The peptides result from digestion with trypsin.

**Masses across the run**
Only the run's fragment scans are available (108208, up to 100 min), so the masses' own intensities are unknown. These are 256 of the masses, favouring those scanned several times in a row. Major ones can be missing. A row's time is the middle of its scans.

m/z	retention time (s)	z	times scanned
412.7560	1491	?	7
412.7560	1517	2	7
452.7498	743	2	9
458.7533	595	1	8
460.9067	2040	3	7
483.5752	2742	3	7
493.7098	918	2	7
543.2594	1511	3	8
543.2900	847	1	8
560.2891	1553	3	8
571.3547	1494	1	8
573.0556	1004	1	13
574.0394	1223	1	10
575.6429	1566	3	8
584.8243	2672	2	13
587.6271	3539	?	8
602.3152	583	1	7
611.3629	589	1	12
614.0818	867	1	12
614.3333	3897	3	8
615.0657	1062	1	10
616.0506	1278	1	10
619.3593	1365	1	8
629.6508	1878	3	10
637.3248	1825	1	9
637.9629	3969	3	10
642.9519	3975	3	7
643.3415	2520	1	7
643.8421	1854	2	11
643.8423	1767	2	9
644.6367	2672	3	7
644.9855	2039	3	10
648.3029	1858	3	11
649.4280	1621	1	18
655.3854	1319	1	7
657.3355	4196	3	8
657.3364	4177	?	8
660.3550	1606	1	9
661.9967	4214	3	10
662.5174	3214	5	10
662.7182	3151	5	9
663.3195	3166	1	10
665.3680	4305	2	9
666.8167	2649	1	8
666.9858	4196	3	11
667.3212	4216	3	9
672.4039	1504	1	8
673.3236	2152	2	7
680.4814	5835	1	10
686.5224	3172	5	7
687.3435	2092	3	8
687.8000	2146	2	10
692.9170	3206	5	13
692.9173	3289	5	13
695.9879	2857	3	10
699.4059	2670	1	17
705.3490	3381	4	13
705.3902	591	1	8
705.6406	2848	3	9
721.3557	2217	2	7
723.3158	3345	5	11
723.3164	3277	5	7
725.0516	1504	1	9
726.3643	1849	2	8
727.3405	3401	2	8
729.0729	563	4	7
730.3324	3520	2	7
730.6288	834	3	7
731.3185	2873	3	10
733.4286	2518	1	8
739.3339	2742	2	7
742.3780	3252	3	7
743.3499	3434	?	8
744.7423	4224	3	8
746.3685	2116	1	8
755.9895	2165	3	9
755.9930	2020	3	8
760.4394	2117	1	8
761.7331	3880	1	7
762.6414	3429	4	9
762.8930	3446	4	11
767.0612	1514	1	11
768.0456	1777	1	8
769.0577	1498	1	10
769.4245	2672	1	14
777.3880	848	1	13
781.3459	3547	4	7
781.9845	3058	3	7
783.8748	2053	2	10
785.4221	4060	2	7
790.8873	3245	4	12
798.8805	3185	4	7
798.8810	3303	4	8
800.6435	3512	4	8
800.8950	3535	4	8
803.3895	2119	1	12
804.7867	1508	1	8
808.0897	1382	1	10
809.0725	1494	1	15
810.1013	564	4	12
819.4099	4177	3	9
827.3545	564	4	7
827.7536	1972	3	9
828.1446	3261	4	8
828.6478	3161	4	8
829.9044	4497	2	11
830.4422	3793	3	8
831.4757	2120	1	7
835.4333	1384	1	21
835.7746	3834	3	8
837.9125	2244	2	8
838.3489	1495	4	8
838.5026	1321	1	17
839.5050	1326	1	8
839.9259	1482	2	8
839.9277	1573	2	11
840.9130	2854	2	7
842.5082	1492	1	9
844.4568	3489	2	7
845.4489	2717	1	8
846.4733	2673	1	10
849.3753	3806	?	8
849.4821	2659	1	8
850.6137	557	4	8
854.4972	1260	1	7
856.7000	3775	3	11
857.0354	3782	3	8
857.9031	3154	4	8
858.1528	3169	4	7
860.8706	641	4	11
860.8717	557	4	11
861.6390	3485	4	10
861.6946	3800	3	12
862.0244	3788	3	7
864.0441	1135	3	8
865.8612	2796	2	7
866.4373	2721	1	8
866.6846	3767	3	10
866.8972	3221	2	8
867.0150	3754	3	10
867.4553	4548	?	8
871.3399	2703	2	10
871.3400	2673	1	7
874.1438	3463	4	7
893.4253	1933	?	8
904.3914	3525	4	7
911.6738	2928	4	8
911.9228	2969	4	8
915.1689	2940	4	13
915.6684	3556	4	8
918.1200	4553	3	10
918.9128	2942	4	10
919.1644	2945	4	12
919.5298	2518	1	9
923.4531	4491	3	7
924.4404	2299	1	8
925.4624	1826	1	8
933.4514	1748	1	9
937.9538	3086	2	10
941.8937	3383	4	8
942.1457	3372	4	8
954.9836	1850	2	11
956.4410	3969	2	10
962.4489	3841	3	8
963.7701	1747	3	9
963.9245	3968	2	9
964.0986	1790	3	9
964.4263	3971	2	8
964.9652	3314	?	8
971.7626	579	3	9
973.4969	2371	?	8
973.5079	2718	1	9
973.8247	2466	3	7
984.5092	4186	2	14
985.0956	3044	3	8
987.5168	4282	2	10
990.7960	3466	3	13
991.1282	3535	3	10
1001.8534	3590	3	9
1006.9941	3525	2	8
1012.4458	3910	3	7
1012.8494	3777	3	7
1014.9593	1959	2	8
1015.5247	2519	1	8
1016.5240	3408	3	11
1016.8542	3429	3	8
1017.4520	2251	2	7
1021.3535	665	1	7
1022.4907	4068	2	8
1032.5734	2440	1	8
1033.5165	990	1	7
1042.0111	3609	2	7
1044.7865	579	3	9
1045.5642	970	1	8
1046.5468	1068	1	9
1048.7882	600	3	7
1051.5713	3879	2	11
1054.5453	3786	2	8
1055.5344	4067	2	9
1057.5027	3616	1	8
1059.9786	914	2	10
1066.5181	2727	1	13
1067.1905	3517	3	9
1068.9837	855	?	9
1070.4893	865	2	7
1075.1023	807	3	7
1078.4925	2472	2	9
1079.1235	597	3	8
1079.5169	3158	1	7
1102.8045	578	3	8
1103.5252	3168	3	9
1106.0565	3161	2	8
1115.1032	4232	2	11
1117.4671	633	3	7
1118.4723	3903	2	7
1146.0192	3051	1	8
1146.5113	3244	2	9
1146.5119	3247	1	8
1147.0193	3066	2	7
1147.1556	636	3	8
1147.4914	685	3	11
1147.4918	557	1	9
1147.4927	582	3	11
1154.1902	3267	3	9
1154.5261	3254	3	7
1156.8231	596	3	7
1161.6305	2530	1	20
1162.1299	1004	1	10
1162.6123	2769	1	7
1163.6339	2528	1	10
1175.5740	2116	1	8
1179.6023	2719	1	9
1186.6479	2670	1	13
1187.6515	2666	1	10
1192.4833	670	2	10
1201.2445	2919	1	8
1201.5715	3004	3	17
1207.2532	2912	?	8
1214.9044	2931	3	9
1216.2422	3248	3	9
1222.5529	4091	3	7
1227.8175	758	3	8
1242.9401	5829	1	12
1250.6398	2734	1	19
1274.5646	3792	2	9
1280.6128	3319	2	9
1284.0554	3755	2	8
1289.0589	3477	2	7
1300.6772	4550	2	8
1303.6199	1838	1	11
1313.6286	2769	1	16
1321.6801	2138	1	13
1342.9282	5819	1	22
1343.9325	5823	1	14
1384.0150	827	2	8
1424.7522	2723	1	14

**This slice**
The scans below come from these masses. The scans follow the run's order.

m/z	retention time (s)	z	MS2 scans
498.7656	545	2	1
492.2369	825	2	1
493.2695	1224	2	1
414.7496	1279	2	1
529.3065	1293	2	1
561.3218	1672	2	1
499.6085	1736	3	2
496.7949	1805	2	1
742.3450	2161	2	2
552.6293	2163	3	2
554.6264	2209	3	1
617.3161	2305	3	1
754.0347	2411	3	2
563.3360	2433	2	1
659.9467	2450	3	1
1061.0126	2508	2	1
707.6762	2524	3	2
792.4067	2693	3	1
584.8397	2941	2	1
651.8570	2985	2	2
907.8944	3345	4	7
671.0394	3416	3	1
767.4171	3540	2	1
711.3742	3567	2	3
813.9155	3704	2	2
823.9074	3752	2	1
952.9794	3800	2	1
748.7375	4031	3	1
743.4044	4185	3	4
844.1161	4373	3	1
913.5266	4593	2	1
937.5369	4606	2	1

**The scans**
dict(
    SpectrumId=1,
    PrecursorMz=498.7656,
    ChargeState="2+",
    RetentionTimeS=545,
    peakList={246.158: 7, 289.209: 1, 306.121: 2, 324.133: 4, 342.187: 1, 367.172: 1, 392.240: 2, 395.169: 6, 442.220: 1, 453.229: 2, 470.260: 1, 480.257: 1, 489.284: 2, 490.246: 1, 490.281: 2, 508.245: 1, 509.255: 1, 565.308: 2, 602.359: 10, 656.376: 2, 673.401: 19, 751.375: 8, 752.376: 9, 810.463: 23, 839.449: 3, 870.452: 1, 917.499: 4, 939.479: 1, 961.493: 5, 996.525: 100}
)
Annotation: 246.158 is y2, 489.284 is y4, 602.359 is y5, 673.401 is y6, 810.463 is y7, 470.260 is y8^2, 324.133 is b3, 395.169 is b4, 508.245 is b5, 751.375 is b7, 656.376 is y6-17, 306.121 is b3-18, 367.172 is a4, 480.257 is a5, 490.246 is precursor-17^2, 996.525 is precursor
Putative peptide: GEHALKDAR
Match probability: 99%

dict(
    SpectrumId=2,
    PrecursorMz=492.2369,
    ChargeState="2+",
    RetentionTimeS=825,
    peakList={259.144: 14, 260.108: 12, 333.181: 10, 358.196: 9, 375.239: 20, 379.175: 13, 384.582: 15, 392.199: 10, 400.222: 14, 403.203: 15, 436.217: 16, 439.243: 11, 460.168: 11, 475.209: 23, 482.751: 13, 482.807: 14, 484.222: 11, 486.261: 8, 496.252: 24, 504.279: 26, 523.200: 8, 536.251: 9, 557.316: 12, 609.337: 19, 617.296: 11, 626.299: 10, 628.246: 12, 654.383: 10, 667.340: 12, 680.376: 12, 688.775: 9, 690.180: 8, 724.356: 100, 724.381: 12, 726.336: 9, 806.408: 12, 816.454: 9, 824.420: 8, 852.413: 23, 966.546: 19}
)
Annotation: 375.239 is y3, 504.279 is y4, 667.340 is y5, 724.356 is y6, 852.413 is y7, 260.108 is b2, 259.144 is y2-17, 486.261 is y4-18
Putative peptide: MQGYEVTR
Match probability: 99%

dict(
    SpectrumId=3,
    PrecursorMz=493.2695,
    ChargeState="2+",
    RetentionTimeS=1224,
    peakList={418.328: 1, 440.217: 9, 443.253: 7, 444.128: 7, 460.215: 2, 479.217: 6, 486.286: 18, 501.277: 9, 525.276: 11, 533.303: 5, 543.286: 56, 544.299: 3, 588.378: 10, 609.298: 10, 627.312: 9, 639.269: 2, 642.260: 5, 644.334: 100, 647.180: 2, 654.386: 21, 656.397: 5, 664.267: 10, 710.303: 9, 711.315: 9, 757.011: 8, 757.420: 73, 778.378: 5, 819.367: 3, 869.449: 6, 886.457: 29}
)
Annotation: 543.286 is y5, 644.334 is y6, 757.420 is y7, 886.457 is y8, 443.253 is b4, 525.276 is y5-18, 627.312 is y6-17, 869.449 is y8-17
Putative peptide: VEITGPVDR
Match probability: 99%

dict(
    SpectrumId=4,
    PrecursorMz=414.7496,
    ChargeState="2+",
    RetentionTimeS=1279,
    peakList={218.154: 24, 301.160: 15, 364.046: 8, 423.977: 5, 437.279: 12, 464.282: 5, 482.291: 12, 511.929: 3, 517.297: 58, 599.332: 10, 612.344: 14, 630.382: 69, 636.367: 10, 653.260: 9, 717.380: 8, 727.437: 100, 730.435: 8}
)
Annotation: 218.154 is y2, 517.297 is y5, 630.382 is y6, 727.437 is y7, 482.291 is b5, 464.282 is b5-18
Putative peptide: TPLGLEAK
Match probability: 90%

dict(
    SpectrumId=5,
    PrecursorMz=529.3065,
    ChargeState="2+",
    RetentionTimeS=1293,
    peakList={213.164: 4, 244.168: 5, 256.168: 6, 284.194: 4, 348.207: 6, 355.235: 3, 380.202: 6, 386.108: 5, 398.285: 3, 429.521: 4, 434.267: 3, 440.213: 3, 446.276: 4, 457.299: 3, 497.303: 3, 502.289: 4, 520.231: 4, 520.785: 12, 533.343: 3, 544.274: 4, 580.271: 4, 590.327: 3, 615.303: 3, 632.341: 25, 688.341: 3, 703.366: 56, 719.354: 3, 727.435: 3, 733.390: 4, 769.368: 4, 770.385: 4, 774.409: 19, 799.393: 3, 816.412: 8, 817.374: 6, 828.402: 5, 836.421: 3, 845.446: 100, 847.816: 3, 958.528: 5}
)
Annotation: 446.276 is y4, 632.341 is y6, 703.366 is y7, 774.409 is y8, 845.446 is y9, 958.528 is y10, 213.164 is b2, 284.194 is b3, 355.235 is b4, 497.303 is b6, 544.274 is y5-17, 615.303 is y6-17, 520.785 is precursor-17^2
Putative peptide: VLAAAADVTAR
Match probability: 99%

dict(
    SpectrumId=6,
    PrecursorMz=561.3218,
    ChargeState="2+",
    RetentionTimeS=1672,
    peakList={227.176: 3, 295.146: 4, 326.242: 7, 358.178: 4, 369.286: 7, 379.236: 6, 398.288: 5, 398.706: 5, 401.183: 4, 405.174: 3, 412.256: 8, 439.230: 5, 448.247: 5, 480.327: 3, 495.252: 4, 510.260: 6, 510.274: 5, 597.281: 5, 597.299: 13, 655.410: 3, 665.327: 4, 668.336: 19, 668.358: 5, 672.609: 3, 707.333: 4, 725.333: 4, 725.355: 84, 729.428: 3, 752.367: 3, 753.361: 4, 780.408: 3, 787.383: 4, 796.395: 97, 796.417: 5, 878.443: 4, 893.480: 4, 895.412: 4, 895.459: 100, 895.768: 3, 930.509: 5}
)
Annotation: 439.230 is y3, 510.274 is y4, 597.299 is y5, 668.336 is y6, 725.355 is y7, 796.395 is y8, 398.706 is y8^2, 895.459 is y9, 227.176 is b2, 326.242 is b3, 707.333 is y7-18, 878.443 is y9-17
Putative peptide: LIVAGASAYTR
Match probability: 99%

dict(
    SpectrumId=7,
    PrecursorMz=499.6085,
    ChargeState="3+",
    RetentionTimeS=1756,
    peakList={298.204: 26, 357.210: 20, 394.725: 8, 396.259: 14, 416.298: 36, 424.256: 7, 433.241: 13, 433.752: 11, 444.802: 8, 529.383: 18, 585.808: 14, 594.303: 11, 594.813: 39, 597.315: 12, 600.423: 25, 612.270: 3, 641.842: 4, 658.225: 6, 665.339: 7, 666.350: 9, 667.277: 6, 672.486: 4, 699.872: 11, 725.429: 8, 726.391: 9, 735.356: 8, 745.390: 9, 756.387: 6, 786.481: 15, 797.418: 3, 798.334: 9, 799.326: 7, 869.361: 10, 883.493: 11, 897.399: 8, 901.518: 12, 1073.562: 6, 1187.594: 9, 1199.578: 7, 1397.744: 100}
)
Annotation: 416.298 is y3, 529.383 is y4, 600.423 is y5, 786.481 is y7, 901.518 is y8, 1073.562 is y10, 1187.594 is y11, 594.303 is y11^2, 1397.744 is y13, 424.256 is b4, 897.399 is b9, 883.493 is y8-18, 641.842 is y12-18^2, 396.259 is a4
Putative peptide: VPINDGN[Deamidated]GEAILKR
Match probability: 98%

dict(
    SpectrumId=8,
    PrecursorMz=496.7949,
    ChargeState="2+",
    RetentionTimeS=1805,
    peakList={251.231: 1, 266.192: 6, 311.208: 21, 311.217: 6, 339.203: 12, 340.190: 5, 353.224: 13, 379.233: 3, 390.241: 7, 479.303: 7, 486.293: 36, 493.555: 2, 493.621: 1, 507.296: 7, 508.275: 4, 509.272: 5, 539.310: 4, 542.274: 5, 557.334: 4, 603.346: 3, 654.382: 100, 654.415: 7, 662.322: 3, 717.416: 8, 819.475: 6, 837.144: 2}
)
Annotation: none
Putative peptide: no peptide assigned

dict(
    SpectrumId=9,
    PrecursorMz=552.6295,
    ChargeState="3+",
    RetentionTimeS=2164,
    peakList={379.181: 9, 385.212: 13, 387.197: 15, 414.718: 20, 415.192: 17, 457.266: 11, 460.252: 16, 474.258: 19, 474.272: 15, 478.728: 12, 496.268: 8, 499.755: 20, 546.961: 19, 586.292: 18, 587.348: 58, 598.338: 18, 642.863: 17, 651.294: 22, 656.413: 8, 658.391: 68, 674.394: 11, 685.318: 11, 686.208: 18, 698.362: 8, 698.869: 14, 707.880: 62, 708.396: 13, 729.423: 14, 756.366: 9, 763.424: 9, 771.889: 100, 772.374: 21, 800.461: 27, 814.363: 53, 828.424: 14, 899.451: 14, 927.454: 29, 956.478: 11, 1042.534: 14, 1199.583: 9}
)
Annotation: 474.272 is y4, 587.348 is y5, 658.391 is y6, 729.423 is y7, 800.461 is y8, 642.863 is y13^2, 771.889 is y15^2, 927.454 is b9, 499.755 is b10^2, 698.362 is y14-18^2, 698.869 is y14-17^2, 546.961 is precursor-17^3, 415.192 is int EER
Putative peptide: LEEERAGAAAALEGLR
Match probability: 90%

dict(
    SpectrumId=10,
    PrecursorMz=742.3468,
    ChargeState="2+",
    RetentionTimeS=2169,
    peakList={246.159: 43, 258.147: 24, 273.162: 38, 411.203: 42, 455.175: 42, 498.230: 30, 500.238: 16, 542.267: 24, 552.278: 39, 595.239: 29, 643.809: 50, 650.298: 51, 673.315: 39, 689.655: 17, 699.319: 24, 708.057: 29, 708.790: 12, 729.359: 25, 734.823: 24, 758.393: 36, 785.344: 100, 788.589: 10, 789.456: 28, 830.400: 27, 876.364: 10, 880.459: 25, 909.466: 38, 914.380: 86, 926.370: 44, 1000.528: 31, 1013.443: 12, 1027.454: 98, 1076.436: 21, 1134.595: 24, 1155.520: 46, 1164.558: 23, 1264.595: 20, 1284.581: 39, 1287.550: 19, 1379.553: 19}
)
Annotation: 246.159 is y2, 785.344 is y6, 914.380 is y7, 1027.454 is y8, 1155.520 is y9, 1284.581 is y10, 699.319 is b6, 552.278 is b5-18
Putative peptide: AQEQLENMMYAR
Match probability: 90%

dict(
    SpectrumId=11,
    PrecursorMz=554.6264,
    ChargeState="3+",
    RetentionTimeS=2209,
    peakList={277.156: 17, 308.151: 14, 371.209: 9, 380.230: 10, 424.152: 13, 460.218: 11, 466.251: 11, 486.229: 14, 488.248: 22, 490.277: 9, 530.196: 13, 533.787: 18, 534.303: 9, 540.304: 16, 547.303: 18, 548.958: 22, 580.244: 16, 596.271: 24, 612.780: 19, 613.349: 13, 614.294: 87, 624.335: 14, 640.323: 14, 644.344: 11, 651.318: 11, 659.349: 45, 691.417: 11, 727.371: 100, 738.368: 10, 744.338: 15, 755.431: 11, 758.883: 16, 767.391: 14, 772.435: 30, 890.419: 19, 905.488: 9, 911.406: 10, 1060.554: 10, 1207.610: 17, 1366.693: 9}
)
Annotation: 371.209 is y3, 486.229 is y4, 614.294 is y5, 727.371 is y6, 890.419 is y7, 1060.554 is y9, 1207.610 is y10, 488.248 is y13^3, 767.391 is y14^2, 659.349 is b7, 772.435 is b8, 596.271 is y5-18, 758.883 is y14-17^2, 548.958 is precursor-17^3, 277.156 is int LY, 460.218 is int PSAFG
Putative peptide: KAPSAFGLYLQDHSK
Match probability: 99%

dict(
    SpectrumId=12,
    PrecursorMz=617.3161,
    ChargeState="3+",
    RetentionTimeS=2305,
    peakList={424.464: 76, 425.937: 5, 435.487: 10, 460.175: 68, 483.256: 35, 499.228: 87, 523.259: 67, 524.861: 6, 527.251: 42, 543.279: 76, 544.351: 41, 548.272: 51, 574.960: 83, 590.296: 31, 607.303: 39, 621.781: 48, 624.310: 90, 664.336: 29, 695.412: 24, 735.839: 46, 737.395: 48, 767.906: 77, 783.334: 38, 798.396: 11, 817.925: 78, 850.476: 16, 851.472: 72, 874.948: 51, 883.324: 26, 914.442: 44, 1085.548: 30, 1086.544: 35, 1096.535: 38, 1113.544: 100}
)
Annotation: 523.259 is y4, 624.310 is y5, 737.395 is y6, 850.476 is y7, 767.906 is y14^2, 874.948 is y16^2, 798.396 is b8, 1113.544 is b11, 664.336 is b13^2, 1096.535 is b11-17, 548.272 is b11-18^2, 1085.548 is a11, 483.256 is int PKGEA, 1086.544 is a11 13C
Putative peptide: TDVPKGEAN[Deamidated]SIITSFNR
Match probability: 80%

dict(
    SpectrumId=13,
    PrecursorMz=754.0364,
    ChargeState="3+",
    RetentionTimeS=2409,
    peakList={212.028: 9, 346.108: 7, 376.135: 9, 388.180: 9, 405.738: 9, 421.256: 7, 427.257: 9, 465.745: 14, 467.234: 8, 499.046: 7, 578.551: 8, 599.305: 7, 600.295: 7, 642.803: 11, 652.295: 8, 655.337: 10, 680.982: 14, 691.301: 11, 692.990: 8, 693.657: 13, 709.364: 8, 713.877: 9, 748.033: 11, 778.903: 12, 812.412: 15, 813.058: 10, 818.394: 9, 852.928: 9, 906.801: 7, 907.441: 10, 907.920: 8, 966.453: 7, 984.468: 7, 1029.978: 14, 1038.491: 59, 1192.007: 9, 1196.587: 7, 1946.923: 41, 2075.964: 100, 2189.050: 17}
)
Annotation: 405.738 is y7^2, 713.877 is y12^2, 1946.923 is y16, 2075.964 is y17, 1038.491 is y17^2, 2189.050 is y18, 467.234 is y4-17, 907.441 is y15-18^2, 1029.978 is y17-17^2, 652.295 is b11-18^2, 984.468 is b17-17^2, 748.033 is precursor-18^3
Putative peptide: ALEDEFETERTEIVNAHTR
Match probability: 50%

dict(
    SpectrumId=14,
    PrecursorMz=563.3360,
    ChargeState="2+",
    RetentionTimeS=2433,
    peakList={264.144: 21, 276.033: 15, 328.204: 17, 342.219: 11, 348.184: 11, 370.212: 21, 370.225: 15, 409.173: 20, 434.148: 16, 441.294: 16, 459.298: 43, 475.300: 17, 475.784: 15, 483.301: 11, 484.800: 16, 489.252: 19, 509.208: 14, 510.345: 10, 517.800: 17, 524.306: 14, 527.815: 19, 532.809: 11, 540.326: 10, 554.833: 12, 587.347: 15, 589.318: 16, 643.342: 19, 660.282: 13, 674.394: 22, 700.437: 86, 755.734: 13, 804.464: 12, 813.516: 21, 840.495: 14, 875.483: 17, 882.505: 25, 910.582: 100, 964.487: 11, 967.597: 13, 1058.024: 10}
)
Annotation: 459.298 is y4, 587.347 is y5, 700.437 is y6, 813.516 is y7, 910.582 is y8, 967.597 is y9, 527.815 is y10^2, 475.784 is y9-17^2, 370.212 is int LQQ
Putative peptide: ASGPLLQQLAK
Match probability: 99%

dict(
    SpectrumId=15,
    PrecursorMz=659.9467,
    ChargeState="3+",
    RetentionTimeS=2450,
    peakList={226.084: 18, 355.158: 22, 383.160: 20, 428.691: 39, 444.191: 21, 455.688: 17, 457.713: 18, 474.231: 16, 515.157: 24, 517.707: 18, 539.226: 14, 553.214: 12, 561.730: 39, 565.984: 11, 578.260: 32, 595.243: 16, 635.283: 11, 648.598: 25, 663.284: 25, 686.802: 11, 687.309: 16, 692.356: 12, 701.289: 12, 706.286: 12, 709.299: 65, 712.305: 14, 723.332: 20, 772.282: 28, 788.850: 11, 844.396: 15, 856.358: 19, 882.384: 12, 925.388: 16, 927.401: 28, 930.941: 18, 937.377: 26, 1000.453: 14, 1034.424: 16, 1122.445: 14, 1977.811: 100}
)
Annotation: 578.260 is y5, 709.299 is y6, 355.158 is y6^2, 856.358 is y7, 428.691 is y7^2, 927.401 is y8, 723.332 is y12^2, 937.377 is b8, 1122.445 is b10, 561.730 is b10^2, 455.688 is y8-17^2, 226.084 is b3-18, 515.157 is b5-18, 772.282 is b7-18, 517.707 is b9-17^2, 553.214 is b10-17^2, 1977.811 is precursor
Putative peptide: EGGC[Carbamidomethyl]EKEFNAFMDC[Carbamidomethyl]GVK
Match probability: 90%

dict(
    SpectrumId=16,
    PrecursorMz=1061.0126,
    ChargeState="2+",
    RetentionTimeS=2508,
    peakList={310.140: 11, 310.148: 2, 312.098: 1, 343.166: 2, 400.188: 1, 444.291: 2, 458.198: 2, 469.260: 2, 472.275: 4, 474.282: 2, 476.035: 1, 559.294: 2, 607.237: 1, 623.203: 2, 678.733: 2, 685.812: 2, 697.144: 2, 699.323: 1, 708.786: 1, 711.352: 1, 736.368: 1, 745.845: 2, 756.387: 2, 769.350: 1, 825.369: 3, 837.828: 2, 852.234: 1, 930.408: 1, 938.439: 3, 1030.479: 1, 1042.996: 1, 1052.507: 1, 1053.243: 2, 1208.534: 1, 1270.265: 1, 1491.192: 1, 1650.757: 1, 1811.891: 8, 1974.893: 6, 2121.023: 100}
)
Annotation: none
Putative peptide: unassigned

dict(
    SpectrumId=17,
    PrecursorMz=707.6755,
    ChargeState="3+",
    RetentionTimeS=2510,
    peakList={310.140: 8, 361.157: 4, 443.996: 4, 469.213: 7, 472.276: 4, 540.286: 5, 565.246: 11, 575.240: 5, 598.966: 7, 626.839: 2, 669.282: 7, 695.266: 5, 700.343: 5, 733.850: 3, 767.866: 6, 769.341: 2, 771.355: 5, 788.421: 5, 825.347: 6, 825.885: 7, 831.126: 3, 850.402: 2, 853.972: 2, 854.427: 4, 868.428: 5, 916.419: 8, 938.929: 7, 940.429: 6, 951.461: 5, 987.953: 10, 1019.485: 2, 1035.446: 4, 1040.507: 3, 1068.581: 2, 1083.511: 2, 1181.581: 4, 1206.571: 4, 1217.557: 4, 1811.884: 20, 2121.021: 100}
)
Annotation: 472.276 is y4, 940.429 is y8, 1811.884 is y16, 1019.485 is y18^2, 310.140 is b3, 769.341 is b7, 868.428 is b8, 1181.581 is b11, 767.866 is b14^2, 987.953 is b18^2, 850.402 is b8-18, 2121.021 is precursor
Putative peptide: T[Dehydrated]PEVTC[Carbamidomethyl]VVVDVSHEDPEVK
Match probability: 35%

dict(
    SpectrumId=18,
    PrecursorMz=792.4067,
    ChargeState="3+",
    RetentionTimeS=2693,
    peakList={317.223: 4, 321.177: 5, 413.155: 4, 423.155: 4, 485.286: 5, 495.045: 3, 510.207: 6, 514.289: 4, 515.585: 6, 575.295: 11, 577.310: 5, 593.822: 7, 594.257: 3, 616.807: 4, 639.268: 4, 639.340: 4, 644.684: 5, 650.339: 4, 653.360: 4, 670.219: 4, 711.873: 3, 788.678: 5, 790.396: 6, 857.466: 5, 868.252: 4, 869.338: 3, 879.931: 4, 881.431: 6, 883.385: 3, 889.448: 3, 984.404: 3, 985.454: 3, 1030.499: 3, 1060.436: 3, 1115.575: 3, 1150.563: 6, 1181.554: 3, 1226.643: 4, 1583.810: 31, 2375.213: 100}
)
Annotation: 317.223 is y3, 790.396 is y8, 575.295 is y11^2, 639.340 is y12^2, 985.454 is b9, 1226.643 is b11, 711.873 is b13^2, 514.289 is y5-17, 2375.213 is precursor
Putative peptide: AEEDALRAELKPVYGDSVDVAK
Match probability: 90%

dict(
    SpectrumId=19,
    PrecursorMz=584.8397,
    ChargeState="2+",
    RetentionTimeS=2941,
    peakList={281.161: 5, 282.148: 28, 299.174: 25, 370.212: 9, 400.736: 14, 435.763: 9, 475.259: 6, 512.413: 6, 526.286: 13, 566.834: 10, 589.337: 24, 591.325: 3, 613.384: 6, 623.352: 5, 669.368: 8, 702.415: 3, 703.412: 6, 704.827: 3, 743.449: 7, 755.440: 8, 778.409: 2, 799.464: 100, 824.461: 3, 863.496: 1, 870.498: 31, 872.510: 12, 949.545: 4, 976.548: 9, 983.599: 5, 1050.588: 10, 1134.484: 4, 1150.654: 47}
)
Annotation: 589.337 is y5, 702.415 is y6, 799.464 is y7, 870.498 is y8, 435.763 is y8^2, 983.599 is y9, 299.174 is b3, 370.212 is b4, 281.161 is b3-18, 282.148 is b3-17, 778.409 is b8-18, 976.548 is b10-18
Putative peptide: QGLAPLTDVVR
Match probability: 99%

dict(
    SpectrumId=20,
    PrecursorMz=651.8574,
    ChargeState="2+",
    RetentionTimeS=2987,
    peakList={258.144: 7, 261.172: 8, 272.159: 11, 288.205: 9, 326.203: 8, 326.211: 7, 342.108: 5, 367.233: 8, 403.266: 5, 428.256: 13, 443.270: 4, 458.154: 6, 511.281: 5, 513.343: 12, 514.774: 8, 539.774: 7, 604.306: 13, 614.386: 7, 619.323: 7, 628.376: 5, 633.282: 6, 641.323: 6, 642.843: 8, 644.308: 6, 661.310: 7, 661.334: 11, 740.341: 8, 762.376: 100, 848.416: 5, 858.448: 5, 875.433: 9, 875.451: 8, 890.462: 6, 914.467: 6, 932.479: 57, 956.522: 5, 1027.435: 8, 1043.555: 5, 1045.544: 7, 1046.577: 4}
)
Annotation: 288.205 is y2, 604.306 is y5, 661.334 is y6, 762.376 is y7, 875.451 is y8, 932.479 is y9, 1045.544 is y10, 258.144 is b3, 428.256 is b5, 644.308 is y6-17, 858.448 is y8-17, 914.467 is y9-18, 514.774 is y10-17^2, 642.843 is precursor-18^2, 272.159 is int GLT
Putative peptide: SGLLGLTGSNDLR
Match probability: 99%

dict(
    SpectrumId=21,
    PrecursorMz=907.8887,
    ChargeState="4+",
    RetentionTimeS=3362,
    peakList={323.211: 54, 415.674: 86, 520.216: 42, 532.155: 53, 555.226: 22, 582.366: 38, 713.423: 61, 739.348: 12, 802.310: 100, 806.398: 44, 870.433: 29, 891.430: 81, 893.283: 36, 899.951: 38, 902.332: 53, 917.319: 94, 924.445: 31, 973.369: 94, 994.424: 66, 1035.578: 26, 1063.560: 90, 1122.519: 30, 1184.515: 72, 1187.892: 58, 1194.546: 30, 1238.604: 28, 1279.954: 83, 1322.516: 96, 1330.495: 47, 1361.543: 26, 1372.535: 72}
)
Annotation: none
Putative peptide: unidentified

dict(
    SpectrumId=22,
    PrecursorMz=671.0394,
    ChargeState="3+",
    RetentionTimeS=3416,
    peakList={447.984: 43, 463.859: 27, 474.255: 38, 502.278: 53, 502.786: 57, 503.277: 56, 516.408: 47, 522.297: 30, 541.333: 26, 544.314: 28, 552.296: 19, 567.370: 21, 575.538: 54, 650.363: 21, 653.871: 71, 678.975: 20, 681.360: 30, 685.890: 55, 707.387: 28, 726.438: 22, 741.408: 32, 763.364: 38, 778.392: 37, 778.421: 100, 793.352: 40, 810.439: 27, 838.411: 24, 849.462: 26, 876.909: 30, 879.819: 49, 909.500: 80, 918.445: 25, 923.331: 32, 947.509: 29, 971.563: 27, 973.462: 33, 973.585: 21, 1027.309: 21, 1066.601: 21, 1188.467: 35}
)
Annotation: 522.297 is y4, 650.363 is y6, 707.387 is y7, 778.421 is y8, 849.462 is y9, 502.278 is y11^2, 541.333 is b5, 810.439 is b8, 909.500 is b9
Putative peptide: KGLLEPGDVVGPAAGGAAYLR
Match probability: 90%

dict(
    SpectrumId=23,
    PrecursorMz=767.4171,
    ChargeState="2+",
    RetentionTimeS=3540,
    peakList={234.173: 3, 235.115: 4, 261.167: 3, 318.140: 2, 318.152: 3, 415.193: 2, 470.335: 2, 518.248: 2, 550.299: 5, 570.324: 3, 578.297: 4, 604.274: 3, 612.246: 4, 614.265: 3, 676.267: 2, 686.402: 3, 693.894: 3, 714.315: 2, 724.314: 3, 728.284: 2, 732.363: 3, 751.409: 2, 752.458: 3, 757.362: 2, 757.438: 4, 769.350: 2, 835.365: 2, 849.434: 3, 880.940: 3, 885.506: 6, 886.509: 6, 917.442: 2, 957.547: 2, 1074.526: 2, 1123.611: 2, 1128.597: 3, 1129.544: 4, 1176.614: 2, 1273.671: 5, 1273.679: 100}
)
Annotation: none
Putative peptide: none found

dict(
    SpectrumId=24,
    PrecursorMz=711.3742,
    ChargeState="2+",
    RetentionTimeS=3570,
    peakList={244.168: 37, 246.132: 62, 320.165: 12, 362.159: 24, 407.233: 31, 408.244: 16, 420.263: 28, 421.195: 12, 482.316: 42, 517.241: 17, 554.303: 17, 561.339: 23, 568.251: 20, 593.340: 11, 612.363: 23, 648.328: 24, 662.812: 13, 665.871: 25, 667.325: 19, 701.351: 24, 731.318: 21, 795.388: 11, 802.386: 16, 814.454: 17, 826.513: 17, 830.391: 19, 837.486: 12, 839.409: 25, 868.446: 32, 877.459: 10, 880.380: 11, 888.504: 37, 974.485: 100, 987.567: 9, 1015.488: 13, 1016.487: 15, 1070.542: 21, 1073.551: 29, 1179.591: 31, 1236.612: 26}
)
Annotation: 244.168 is y2, 407.233 is y3, 554.303 is y4, 814.454 is y6, 974.485 is y7, 1073.551 is y8, 1236.612 is y9, 868.446 is b7, 1015.488 is b8, 421.195 is int C[Carbamidomethyl]LF, 1016.487 is b8 13C
Putative peptide: GKYVC[Carbamidomethyl]LFFYPK
Match probability: 99%

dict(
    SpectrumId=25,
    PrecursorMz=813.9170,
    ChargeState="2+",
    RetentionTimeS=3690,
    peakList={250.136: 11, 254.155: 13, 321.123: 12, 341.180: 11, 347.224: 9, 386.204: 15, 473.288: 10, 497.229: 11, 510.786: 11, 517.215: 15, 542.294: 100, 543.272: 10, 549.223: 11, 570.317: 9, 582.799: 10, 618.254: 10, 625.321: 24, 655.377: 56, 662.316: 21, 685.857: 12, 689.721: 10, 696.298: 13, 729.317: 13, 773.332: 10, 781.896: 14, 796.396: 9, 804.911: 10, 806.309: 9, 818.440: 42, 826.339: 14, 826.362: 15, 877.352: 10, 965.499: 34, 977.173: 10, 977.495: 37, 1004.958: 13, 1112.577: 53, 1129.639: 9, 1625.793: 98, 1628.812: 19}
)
Annotation: 542.294 is y5, 655.377 is y6, 818.440 is y7, 965.499 is y8, 1112.577 is y9, 386.204 is b5, 662.316 is b7, 341.180 is y3-17, 497.229 is b6-18, 804.911 is precursor-18^2
Putative peptide: LSAGGEFFYLPSNPK
Match probability: 90%

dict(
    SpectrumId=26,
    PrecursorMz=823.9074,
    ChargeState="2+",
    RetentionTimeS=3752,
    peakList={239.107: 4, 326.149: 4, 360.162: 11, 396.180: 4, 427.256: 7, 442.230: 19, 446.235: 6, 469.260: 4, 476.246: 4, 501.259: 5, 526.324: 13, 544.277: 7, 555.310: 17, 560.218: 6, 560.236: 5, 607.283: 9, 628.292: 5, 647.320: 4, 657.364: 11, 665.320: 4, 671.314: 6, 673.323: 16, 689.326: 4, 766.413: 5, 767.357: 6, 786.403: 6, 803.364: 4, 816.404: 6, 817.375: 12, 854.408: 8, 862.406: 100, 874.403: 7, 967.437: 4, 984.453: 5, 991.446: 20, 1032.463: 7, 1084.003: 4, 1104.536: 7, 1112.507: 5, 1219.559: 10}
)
Annotation: 501.259 is b5, 689.326 is b7, 803.364 is b8, 874.403 is b9, 469.260 is y5-18, 671.314 is b7-18, 607.283 is b12-17^2
Putative peptide: KLGSDMGNAERAPGSR picked at isotope +1
Match probability: 45%

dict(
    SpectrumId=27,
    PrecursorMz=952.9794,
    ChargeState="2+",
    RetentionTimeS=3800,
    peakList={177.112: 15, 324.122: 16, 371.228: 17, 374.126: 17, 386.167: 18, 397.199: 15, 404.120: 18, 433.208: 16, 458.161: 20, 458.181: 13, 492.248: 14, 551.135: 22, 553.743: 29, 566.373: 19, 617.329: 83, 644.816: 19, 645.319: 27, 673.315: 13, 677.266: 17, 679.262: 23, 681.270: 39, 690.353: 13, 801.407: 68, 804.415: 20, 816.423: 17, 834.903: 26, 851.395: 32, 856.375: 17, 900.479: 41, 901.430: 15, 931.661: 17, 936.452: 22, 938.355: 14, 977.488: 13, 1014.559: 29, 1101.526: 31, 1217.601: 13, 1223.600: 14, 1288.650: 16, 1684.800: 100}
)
Annotation: 804.415 is y7, 1288.650 is y11, 644.816 is y11^2, 617.329 is b6, 900.479 is b8, 1101.526 is b10, 433.208 is int VFEG, 645.319 is y11^2 13C
Putative peptide: LVFEGAPWNSNTVDSIR
Match probability: 60%

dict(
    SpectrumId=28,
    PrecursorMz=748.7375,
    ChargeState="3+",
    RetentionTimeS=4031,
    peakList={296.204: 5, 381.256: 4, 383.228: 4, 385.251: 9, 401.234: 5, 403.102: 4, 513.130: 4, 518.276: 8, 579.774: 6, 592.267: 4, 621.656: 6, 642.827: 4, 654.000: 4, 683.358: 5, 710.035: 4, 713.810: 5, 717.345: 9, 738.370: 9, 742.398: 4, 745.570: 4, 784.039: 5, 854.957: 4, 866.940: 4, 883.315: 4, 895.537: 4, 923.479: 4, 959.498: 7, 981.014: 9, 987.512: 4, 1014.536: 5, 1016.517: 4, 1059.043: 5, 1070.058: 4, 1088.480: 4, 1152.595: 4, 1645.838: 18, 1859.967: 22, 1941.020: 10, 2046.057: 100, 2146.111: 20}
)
Annotation: none
Putative peptide: no confident match

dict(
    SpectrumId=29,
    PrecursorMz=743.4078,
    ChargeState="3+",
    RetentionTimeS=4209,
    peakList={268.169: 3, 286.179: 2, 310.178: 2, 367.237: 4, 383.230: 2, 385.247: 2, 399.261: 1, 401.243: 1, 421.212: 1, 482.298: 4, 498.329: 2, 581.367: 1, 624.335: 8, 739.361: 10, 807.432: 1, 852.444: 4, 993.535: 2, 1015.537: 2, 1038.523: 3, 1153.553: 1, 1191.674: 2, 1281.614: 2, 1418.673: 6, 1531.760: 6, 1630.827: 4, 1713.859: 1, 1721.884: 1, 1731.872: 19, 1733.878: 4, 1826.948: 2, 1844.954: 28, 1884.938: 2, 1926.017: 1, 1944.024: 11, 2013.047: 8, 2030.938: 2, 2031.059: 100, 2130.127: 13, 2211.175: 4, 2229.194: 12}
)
Annotation: 310.178 is y2, 624.335 is y5, 1015.537 is y17^2, 286.179 is b3, 385.247 is b4, 498.329 is b5, 1191.674 is b11, 421.212 is y3-18, 1713.859 is y14-17, 1826.948 is y15-17, 1926.017 is y16-17, 2013.047 is y17-17, 268.169 is b3-18, 367.237 is b4-18, 581.367 is b6-18
Putative peptide: VVSVLTVLHQDWLNGKEYK
Match probability: 90%

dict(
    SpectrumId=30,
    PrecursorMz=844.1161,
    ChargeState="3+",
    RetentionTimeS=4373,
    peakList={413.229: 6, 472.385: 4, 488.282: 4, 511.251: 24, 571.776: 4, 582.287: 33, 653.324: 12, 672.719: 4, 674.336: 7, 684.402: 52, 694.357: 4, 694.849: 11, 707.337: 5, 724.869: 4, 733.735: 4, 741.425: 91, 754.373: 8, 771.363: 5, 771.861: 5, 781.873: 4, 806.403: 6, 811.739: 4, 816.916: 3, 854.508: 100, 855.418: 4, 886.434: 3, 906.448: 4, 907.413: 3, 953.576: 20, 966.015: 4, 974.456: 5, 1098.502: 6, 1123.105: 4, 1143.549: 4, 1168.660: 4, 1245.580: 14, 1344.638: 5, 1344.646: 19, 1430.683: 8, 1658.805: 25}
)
Annotation: 741.425 is y6, 854.508 is y7, 953.576 is y8, 1123.105 is y19^2, 1430.683 is b13-17, 1658.805 is b15-17
Putative peptide: NAVFPARTNTEFVEVISRSHVR picked at isotope +1
Match probability: 15%
Other contenders: N[Deamidated]AVFPARTNTEFVEVISRSHVR (10%)

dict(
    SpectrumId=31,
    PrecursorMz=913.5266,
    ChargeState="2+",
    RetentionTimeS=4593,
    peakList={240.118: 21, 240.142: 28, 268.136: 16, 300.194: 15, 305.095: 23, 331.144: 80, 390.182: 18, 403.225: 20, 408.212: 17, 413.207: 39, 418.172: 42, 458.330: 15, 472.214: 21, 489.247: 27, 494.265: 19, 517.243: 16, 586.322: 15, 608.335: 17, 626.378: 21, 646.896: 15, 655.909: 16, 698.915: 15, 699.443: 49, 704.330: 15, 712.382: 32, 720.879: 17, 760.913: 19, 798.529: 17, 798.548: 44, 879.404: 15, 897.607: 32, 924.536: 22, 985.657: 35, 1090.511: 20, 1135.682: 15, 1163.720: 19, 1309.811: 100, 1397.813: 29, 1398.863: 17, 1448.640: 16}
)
Annotation: 458.330 is y4, 798.548 is y7, 897.607 is y8, 1309.811 is y12, 698.915 is y13^2, 331.144 is b3, 517.243 is b5, 646.896 is y12-17^2, 489.247 is a5, 300.194 is int IVS
Putative peptide: GC[Carbamidomethyl]IVSP[Oxidation]DLAVLNLVIVK
Match probability: 35%

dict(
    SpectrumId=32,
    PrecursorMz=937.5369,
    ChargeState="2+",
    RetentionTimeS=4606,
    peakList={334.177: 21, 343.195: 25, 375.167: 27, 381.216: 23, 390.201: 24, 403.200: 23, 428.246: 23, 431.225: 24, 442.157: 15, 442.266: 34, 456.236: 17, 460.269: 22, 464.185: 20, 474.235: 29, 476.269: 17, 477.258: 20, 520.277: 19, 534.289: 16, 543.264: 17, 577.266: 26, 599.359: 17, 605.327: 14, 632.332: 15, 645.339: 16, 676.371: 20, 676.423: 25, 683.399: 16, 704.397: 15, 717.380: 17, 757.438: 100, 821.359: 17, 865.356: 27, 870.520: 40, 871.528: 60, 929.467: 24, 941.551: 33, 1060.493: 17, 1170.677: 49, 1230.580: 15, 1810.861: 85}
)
Annotation: 476.269 is y4, 757.438 is y7, 870.520 is y8, 941.551 is y9, 1170.677 is y12, 334.177 is b3, 520.277 is b5, 704.397 is b7, 343.195 is int SALA
Putative peptide: YAVVSALAASALPALVMAR
Match probability: 90%

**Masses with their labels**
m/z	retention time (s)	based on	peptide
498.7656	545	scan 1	GEHALKDAR
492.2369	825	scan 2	MQGYEVTR
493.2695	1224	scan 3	VEITGPVDR
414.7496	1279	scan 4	TPLGLEAK
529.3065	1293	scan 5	VLAAAADVTAR
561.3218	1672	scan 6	LIVAGASAYTR
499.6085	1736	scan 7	VPINDGN[Deamidated]GEAILKR
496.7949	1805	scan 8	unknown
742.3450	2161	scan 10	AQEQLENMMYAR
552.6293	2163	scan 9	LEEERAGAAAALEGLR
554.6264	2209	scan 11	KAPSAFGLYLQDHSK
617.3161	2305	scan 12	TDVPKGEAN[Deamidated]SIITSFNR (uncertain)
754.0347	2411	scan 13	ALEDEFETERTEIVNAHTR (uncertain)
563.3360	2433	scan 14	ASGPLLQQLAK
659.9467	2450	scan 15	EGGC[Carbamidomethyl]EKEFNAFMDC[Carbamidomethyl]GVK
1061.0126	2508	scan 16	unknown
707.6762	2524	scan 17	T[Dehydrated]PEVTC[Carbamidomethyl]VVVDVSHEDPEVK (only a guess)
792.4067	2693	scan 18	AEEDALRAELKPVYGDSVDVAK
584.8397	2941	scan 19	QGLAPLTDVVR
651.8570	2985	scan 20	SGLLGLTGSNDLR
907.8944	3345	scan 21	unknown
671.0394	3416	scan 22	KGLLEPGDVVGPAAGGAAYLR
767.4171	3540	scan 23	unknown
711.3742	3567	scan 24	GKYVC[Carbamidomethyl]LFFYPK
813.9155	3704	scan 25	LSAGGEFFYLPSNPK
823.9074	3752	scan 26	KLGSDMGNAERAPGSR picked at isotope +1 (only a guess)
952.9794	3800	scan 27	LVFEGAPWNSNTVDSIR (uncertain)
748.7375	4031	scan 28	unknown
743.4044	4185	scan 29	VVSVLTVLHQDWLNGKEYK
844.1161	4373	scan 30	NAVFPARTNTEFVEVISRSHVR picked at isotope +1 (only a guess)
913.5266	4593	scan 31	GC[Carbamidomethyl]IVSP[Oxidation]DLAVLNLVIVK (only a guess)
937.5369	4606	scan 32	YAVVSALAASALPALVMAR